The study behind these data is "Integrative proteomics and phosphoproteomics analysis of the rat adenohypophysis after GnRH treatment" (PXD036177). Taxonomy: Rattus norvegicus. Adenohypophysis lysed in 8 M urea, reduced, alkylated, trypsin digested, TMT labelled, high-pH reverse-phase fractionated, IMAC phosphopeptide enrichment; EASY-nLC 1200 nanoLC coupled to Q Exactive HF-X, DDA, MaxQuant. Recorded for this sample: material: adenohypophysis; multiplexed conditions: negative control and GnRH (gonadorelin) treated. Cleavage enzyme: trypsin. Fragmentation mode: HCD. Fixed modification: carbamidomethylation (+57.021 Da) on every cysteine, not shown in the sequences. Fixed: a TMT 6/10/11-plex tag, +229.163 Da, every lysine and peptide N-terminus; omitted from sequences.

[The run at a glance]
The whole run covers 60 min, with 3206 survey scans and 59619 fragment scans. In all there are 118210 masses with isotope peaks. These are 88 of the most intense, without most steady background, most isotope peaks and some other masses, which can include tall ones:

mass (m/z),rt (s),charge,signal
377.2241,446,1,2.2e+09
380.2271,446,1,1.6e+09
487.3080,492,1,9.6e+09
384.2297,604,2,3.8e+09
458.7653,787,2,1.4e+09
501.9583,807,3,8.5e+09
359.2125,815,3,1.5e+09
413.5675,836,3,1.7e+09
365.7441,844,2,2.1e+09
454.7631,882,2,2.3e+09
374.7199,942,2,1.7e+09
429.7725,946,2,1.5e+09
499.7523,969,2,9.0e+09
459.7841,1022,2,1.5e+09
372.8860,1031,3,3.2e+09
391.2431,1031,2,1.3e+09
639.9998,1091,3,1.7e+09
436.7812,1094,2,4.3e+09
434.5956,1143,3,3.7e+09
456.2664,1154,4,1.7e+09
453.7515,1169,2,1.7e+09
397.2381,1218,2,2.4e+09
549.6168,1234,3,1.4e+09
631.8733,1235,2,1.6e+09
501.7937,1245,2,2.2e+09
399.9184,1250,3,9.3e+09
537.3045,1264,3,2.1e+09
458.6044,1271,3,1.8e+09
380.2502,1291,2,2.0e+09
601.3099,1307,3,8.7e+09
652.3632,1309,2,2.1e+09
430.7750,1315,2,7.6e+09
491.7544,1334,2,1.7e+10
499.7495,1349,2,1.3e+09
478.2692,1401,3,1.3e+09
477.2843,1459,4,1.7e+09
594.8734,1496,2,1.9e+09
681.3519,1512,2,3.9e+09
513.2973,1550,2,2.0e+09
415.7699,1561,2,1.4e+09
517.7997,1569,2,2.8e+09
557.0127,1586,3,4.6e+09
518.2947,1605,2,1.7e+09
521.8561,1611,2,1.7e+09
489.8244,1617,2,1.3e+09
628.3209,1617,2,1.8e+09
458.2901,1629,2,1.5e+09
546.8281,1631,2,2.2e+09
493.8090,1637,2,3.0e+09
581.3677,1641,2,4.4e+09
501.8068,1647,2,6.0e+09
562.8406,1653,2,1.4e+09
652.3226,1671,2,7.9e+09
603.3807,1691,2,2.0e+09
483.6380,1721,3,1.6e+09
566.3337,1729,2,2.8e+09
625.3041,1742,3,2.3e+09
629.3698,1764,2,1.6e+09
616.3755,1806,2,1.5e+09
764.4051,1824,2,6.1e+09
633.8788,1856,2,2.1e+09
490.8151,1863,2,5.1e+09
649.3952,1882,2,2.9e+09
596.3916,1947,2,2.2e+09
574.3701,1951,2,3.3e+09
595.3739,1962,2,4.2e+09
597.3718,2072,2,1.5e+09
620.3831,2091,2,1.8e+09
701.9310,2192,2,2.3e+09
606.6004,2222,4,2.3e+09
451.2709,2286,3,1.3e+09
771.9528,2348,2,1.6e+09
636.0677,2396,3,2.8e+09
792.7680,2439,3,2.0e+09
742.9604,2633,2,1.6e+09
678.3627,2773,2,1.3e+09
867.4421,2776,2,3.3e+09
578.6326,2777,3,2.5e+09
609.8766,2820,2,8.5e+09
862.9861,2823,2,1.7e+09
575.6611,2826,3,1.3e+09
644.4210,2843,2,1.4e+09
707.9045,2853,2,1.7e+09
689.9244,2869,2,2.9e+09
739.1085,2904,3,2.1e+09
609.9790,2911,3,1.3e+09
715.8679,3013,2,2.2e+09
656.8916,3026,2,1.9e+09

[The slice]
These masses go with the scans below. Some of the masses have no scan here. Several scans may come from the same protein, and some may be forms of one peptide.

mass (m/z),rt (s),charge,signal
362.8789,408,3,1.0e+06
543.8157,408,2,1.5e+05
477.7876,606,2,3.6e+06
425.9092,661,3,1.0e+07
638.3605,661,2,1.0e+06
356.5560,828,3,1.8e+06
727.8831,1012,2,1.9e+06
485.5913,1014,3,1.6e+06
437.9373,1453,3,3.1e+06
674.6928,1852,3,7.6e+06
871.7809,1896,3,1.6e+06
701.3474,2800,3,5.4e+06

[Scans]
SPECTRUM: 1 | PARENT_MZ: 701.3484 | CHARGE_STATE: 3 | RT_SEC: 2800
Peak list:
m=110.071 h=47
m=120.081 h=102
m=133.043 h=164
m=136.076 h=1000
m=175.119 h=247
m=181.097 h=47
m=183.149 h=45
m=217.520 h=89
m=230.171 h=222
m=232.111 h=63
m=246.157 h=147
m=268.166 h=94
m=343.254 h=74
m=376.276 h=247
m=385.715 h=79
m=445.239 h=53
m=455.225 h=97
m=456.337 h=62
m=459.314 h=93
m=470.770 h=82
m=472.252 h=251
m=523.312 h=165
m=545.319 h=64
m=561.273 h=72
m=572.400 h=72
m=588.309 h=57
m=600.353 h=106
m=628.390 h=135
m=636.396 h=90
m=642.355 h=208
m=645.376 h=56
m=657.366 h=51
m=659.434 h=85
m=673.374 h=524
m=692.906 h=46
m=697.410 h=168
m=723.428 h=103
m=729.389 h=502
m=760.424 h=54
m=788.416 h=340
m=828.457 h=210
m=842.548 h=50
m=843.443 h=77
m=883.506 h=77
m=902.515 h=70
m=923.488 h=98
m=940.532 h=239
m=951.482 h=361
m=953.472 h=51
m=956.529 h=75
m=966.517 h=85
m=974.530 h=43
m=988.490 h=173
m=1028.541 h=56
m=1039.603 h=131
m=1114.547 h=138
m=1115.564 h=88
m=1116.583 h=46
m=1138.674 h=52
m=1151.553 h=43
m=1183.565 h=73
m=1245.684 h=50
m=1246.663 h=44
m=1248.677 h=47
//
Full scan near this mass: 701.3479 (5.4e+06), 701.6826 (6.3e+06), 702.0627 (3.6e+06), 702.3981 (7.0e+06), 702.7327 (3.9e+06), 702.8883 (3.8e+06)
Fragment annotation:
133.04 Imm-C(cam)
136.08 Imm-Y
175.12 y1
230.17 intact tag
246.16 y2
268.17 int. GLP
343.25 b1
455.23 y4-NH3
456.34 b2
472.25 y4
628.39 b4
642.36 y6
729.39 y7
760.42 a5
788.42 b5
828.46 y8
923.49 a6
951.48 b6
988.49 y9
1114.55 b7
1151.55 y10
Ranking:
#1 ILGDCYYCVSGLPEAR (near certain)
Protein: Adenylate cyclase type 6 (Adcy6, Q03343) (or a close relative)

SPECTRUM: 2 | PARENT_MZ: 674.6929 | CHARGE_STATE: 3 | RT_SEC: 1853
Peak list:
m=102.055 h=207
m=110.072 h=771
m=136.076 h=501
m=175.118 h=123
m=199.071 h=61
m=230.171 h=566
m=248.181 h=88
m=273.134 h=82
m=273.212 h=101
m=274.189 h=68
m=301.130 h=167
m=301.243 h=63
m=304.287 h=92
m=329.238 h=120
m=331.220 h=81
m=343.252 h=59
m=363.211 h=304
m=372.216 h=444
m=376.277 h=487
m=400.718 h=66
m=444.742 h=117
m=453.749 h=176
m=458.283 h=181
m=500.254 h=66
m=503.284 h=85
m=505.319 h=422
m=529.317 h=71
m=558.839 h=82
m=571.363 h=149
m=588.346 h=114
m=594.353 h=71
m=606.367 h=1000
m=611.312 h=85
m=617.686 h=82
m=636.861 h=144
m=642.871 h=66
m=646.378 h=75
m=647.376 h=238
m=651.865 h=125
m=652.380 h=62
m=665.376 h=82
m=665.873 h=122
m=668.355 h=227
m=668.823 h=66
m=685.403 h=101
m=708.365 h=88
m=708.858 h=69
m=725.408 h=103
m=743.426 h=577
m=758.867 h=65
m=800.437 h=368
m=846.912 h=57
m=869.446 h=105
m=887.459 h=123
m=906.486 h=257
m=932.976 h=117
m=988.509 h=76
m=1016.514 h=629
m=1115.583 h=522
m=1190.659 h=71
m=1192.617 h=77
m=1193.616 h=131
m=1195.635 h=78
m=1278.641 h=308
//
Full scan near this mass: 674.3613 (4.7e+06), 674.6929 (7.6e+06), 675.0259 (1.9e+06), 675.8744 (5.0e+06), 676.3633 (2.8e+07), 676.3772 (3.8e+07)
Fragment annotation:
102.06 Imm-E
110.07 Imm-H
136.08 Imm-Y
230.17 intact tag
273.13 int. YH-CO
301.13 int. YH
301.24 a1
329.24 b1
363.21 y4-H2O++
372.22 y4++
376.28 y1
444.74 y5-H2O++
453.75 y5++
458.28 b2
503.28 y6++
505.32 y2
571.36 b3
588.35 y3-H2O
606.37 y3
611.31 y8++
668.36 prec-H2O+++
668.82 y9++
685.40 b4
708.37 b10++
725.41 y4-H2O
743.43 y4
758.87 b11++
800.44 b5
846.91 y12++
869.45 b6-H2O
887.46 b6
906.49 y5
988.51 a7
1016.51 b7
1115.58 b8
1278.64 b9
Ranking:
#1 VEINDSEVYHTEK selected as M+1 (near certain)
Protein: Rho guanine nucleotide exchange factor 11 (Arhgef11, A0A8I6A5B5)

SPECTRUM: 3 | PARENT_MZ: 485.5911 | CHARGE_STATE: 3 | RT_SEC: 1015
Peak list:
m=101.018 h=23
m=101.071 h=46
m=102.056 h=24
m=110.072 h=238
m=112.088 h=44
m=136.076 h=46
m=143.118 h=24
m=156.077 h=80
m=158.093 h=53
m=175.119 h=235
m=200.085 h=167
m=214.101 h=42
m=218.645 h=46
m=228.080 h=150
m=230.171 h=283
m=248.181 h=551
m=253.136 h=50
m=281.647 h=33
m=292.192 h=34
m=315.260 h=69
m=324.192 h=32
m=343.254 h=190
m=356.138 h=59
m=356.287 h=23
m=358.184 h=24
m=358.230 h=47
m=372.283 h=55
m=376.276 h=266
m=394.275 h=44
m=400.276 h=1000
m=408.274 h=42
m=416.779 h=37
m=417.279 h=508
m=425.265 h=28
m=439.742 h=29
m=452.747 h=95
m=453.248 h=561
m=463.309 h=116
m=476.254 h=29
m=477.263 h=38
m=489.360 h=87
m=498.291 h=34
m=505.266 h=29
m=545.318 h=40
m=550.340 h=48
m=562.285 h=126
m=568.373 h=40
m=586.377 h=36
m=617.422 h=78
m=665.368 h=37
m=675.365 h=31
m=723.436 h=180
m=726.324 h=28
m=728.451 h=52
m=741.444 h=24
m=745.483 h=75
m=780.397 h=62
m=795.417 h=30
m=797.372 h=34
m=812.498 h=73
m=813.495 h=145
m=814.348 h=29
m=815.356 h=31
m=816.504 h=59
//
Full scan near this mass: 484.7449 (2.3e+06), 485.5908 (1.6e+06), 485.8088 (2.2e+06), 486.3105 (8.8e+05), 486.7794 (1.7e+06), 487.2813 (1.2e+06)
Fragment annotation:
101.07 Imm-Q
230.17 intact tag
358.23 b1
376.28 y1
463.31 y2
498.29 b3-CH4SO
505.27 b2
550.34 y3
562.29 b3
665.37 y4
675.37 b4
780.40 y5
Ranking:
#1 QM[Oxidation]GIDDSSK (very likely)
Protein: Adenylate cyclase type 6 (Adcy6, Q03343)

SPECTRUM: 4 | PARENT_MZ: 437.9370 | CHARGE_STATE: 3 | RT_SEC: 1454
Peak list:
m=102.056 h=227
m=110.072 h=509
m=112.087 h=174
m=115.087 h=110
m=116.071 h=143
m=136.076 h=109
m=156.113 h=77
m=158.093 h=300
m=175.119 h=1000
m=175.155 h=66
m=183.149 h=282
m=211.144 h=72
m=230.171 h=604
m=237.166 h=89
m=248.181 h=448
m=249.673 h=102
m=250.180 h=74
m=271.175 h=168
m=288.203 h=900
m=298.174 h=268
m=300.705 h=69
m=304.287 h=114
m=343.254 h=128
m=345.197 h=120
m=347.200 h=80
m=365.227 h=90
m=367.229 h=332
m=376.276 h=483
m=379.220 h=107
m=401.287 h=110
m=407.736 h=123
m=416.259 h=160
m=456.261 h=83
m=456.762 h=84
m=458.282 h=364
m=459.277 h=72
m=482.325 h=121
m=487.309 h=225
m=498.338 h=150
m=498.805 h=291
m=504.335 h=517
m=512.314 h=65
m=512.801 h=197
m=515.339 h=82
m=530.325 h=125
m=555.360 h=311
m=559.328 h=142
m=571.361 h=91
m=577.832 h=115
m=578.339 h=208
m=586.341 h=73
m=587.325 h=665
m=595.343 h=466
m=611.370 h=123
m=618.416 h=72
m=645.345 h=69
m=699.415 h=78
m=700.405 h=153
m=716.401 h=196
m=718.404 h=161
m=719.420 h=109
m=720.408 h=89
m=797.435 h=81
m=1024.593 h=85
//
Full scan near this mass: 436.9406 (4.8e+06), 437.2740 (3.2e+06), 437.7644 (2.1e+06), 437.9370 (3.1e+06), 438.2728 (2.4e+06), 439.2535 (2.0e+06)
Fragment annotation:
102.06 Imm-E
112.09 Imm-R-NH3
158.09 y1-NH3
175.12 y1
230.17 intact tag
249.67 y4++
250.18 b2++
271.18 y2-NH3
288.20 y2
343.25 b1
379.22 b4++
401.29 y3
407.74 b5++
456.26 b6++
456.76 b6++ isotope
482.33 b2-NH3
498.34 y4
512.80 b7++
555.36 y5
611.37 b3-NH3
797.44 b5-NH3
1024.59 b7
Ranking:
#1 LREEGPIIR (near certain)
Protein: Rho guanine nucleotide exchange factor 11 (Arhgef11, A0A8I6A5B5)

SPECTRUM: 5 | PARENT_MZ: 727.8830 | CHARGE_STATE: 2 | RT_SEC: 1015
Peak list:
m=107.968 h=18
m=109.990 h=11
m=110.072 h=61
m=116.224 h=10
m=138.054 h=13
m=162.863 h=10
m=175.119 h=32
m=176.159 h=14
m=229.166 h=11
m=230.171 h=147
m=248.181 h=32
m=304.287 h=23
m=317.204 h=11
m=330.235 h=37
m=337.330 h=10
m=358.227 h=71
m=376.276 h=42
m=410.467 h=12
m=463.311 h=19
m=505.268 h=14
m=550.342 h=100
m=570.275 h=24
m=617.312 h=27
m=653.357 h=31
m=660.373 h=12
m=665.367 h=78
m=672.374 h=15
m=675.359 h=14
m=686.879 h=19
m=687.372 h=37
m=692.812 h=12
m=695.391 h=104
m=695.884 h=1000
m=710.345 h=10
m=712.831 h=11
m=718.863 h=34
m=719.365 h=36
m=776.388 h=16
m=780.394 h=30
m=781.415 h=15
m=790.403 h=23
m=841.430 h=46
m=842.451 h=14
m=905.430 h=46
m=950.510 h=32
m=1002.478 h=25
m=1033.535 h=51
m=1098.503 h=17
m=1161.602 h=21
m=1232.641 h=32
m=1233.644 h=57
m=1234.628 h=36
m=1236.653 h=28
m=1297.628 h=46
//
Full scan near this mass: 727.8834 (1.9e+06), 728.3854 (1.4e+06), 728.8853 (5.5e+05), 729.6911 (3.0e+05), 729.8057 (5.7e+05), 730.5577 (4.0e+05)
The same neutral mass as scan 3, at another charge and at about the same time. The peaks in common include that scan's b1, b2, b4, y1, y2, y3, y4 and y5.
Fragment annotation:
230.17 intact tag
330.24 a1
358.23 b1
376.28 y1
463.31 y2
505.27 b2
550.34 y3
665.37 y4
675.36 b4
695.88 prec-CH4SO++
719.37 prec-NH3++
780.39 y5
790.40 b5
841.43 b6-CH4SO
905.43 b6
950.51 y7
1033.54 y8-CH4SO
Ranking:
#1 QM[Oxidation]GIDDSSK (near certain)
Protein: Adenylate cyclase type 6 (Adcy6, Q03343)

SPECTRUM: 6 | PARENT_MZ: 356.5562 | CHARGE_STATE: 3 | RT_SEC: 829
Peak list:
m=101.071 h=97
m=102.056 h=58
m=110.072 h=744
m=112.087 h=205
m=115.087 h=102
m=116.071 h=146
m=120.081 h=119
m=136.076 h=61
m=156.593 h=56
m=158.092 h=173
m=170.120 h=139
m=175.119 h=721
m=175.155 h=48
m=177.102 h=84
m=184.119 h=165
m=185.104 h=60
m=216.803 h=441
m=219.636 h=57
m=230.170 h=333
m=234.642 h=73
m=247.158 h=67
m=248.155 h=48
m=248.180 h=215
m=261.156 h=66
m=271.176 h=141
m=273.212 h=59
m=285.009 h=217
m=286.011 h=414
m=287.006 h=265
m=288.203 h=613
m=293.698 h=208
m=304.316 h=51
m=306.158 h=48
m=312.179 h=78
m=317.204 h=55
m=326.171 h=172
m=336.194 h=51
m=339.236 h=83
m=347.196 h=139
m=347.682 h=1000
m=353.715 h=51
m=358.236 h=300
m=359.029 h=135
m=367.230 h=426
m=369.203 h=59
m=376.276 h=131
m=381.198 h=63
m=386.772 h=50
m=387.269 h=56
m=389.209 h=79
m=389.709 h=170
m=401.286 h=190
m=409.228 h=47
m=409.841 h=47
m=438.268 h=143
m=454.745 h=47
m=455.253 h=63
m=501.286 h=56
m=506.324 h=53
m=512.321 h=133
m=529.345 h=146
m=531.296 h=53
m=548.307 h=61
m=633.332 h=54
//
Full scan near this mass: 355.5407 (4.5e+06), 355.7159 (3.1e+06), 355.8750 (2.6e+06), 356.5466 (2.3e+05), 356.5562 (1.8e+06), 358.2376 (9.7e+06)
Fragment annotation:
101.07 Imm-Q
110.07 Imm-H
112.09 Imm-R-NH3
158.09 y1-NH3
175.12 y1
184.12 b1++
219.64 b2++
230.17 intact tag
261.16 b3-H2O++
271.18 y2-NH3
288.20 y2
339.24 a1
367.23 b1
401.29 y3
438.27 b2
512.32 y4-NH3
529.35 y4
Ranking:
#1 HATQILR (near certain)
Protein: Rho guanine nucleotide exchange factor 11 (Arhgef11, A0A8I6A5B5)

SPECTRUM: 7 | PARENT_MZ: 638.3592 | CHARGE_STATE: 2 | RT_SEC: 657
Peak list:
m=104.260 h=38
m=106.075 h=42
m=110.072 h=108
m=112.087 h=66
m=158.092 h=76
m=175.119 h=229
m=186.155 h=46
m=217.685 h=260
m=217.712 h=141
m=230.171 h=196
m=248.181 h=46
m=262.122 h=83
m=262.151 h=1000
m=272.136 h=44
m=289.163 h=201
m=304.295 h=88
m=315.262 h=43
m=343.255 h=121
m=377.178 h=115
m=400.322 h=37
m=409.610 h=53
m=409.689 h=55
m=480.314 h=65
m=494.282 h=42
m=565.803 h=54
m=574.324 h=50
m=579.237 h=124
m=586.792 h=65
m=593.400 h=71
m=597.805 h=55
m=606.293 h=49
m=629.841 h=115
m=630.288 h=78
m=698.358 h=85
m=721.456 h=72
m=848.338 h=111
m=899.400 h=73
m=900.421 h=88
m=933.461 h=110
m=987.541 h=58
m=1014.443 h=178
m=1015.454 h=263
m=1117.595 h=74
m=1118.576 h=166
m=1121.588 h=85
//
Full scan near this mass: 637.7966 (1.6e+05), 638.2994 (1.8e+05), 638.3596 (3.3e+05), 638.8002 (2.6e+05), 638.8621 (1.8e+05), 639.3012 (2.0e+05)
Fragment annotation:
110.07 Imm-H
112.09 Imm-R-NH3
158.09 y1-NH3
175.12 y1
230.17 intact tag
272.14 y2-NH3
289.16 y2
315.26 a1
343.26 b1
480.31 b2
494.28 b6++
593.40 b3
629.84 prec-NH3++
721.46 b4
933.46 y7
Ranking:
#1 LHLQHENR (near certain)
Protein: Adenylate cyclase type 6 (Adcy6, Q03343)

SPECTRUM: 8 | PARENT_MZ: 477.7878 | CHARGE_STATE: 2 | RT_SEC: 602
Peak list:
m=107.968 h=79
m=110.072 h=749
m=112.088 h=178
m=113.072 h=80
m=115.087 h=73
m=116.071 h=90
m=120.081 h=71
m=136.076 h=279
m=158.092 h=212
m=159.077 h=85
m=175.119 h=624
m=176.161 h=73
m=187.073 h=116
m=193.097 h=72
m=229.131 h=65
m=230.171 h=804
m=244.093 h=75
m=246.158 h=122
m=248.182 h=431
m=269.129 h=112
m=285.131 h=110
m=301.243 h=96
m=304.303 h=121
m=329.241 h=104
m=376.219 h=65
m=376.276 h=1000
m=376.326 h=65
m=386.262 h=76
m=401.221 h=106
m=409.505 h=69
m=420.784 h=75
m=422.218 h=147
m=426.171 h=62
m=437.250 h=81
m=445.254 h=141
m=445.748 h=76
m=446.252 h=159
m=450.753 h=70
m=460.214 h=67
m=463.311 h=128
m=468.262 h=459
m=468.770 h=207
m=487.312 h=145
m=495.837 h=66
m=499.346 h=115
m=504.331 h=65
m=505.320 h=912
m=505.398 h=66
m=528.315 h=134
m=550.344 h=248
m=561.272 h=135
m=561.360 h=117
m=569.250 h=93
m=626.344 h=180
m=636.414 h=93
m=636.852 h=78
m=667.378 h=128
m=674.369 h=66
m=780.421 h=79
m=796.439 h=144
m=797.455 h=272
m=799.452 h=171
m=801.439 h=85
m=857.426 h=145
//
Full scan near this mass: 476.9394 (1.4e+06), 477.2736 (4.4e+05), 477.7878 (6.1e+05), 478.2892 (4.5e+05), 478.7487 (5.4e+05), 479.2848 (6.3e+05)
Fragment annotation:
110.07 Imm-H
112.09 Imm-R-NH3
158.09 y1-NH3
175.12 y1
230.17 intact tag
301.24 a1
329.24 b1
386.26 b2
499.35 b3
626.34 y6
636.41 b4
Ranking:
#1 VGIHSGR (very likely)
Protein: Adenylate cyclase type 6 (Adcy6, Q03343) (or a close relative)

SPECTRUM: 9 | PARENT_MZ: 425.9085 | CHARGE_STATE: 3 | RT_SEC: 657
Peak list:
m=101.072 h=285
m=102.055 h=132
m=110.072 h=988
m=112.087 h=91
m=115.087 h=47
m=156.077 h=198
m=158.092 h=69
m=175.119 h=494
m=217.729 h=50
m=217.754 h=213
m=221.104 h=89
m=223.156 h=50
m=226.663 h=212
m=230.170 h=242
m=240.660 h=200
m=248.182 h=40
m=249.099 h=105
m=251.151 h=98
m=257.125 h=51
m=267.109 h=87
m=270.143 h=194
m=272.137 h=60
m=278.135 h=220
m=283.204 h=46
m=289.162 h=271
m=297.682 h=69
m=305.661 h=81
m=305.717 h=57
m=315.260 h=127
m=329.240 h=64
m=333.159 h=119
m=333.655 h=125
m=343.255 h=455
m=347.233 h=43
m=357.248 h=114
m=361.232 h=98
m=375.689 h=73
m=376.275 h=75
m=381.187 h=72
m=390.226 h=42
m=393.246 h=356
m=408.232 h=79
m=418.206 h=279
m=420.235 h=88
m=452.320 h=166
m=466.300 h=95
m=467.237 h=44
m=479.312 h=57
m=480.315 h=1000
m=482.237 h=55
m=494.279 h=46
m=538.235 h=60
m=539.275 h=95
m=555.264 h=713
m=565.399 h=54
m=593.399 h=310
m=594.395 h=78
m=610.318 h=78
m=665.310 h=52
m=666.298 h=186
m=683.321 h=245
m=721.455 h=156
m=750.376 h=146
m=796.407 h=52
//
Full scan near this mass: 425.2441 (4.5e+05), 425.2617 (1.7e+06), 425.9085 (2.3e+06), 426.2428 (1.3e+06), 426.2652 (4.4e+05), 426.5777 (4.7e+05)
Same neutral mass as scan 7, in a different charge state and at about the same time. Recurring here: scan 7's b1, b2, b3, b4, b6++, y1 and y2.
Fragment annotation:
101.07 Imm-Q
102.06 Imm-E
110.07 Imm-H
112.09 Imm-R-NH3
158.09 y1-NH3
175.12 y1
223.16 int. HL-CO
230.17 intact tag
240.66 b2++
249.10 int. HE-H2O
251.15 int. HL
267.11 int. HE
272.14 y2-NH3
278.14 y4++
289.16 y2
315.26 a1
333.16 y5-H2O++
333.66 y5-NH3++
343.26 b1
361.23 b4++
418.21 y3
420.24 prec-NH3+++
452.32 a2
467.24 y7++
480.32 b2
494.28 b6++
538.24 y4-NH3
555.26 y4
565.40 a3
593.40 b3
665.31 y5-H2O
666.30 y5-NH3
683.32 y5
721.46 b4
796.41 y6
Ranking:
#1 LHLQHENR (near certain)
Protein: Adenylate cyclase type 6 (Adcy6, Q03343)

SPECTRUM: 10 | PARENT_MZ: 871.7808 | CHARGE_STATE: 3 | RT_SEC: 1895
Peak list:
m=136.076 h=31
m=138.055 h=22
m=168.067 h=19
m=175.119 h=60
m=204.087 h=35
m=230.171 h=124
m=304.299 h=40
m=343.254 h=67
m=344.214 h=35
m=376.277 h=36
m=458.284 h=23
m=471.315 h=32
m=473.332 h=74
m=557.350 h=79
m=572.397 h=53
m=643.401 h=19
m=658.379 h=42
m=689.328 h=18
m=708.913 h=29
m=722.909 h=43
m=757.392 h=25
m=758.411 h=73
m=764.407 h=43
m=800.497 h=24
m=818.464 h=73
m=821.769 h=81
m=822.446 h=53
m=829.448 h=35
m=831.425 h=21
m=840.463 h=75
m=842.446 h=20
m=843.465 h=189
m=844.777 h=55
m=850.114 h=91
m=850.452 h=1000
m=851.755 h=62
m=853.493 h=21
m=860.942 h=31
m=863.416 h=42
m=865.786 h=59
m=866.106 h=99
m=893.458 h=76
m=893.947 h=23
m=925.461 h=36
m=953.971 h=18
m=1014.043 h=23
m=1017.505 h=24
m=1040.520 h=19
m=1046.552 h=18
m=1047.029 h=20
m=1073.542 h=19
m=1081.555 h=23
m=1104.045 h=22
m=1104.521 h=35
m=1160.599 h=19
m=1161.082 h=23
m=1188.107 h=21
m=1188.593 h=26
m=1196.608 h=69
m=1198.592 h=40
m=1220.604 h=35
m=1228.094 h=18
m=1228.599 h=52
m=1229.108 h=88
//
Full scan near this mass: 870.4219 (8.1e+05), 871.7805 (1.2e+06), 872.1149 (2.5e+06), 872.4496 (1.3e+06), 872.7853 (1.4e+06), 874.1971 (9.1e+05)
Fragment annotation:
136.08 Imm-Y
175.12 y1
230.17 intact tag
343.25 b1
471.32 b2
643.40 b4
658.38 b8++
722.91 b9++
764.41 y6
829.45 b6
850.45 prec-CH4SO+++
860.94 b11++
865.79 prec-H2O+++
866.11 prec-NH3+++
893.46 y7
925.46 b12++
1081.56 b15++
Ranking:
#1 LQATGEKEEM[Oxidation]EELQAYNR (near certain)
Protein: Adenylate cyclase type 6 (Adcy6, Q03343)

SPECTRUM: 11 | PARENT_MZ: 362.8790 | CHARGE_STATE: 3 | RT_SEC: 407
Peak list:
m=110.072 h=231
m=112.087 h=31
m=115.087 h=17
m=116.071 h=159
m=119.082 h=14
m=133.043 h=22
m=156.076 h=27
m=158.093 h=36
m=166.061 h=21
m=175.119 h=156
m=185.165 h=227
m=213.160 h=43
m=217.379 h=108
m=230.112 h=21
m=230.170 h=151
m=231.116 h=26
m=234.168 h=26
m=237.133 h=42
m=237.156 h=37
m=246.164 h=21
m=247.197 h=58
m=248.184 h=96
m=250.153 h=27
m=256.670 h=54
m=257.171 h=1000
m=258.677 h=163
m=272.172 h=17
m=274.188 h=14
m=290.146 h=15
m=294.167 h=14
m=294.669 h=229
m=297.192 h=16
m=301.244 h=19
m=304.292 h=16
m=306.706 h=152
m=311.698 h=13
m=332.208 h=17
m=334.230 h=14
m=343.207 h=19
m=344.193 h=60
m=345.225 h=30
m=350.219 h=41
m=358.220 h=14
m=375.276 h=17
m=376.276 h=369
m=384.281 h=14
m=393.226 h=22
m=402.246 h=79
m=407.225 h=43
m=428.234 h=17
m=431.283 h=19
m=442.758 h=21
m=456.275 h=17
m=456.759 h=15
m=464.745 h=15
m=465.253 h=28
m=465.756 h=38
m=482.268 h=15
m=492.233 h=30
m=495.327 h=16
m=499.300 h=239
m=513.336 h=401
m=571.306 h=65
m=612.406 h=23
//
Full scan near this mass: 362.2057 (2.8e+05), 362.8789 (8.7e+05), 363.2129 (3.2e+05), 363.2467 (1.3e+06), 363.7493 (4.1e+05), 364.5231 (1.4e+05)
Fragment annotation:
112.09 Imm-R-NH3
158.09 y1-NH3
175.12 y1
230.17 intact tag
237.16 b2++
250.15 y5++
274.19 y2
294.67 b3++
345.23 y3
402.25 y4
407.23 b6++
456.28 b2-NH3
456.76 b7++
482.27 y5-NH3
499.30 y5
571.31 b3-NH3
Ranking:
#1 SRDPGAVR (near certain)
Protein: DNA replication licensing factor MCM7 (Mcm7, A6KSS8)

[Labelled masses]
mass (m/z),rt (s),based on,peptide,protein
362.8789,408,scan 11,SRDPGAVR,Mcm7
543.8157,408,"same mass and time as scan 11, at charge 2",SRDPGAVR,Mcm7
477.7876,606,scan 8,VGIHSGR,Adcy6 (or a close relative)
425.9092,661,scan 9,LHLQHENR,Adcy6
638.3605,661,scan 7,LHLQHENR,Adcy6
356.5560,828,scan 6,HATQILR,Arhgef11
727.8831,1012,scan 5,QM[Oxidation]GIDDSSK,Adcy6
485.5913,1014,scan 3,QM[Oxidation]GIDDSSK,Adcy6
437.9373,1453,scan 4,LREEGPIIR,Arhgef11
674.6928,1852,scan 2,VEINDSEVYHTEK selected as M+1,Arhgef11
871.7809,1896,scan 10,LQATGEKEEM[Oxidation]EELQAYNR,Adcy6
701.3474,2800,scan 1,ILGDCYYCVSGLPEAR,Adcy6 (or a close relative)

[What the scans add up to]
- Scans 1, 3, 5, 7, 8, 9 and 10: 5 peptides of Adenylate cyclase type 6 (Adcy6, Q03343). These scans cover residues 327-334, 423-438, 471-477, 599-607 and 926-943 of its 1166 residues. 2 of the peptides could also come from a close relative.
- Scans 2, 4 and 6: 3 peptides of Rho guanine nucleotide exchange factor 11 (Arhgef11, A0A8I6A5B5). These scans cover residues 194-200, 846-854 and 1159-1171 of its 1566 residues.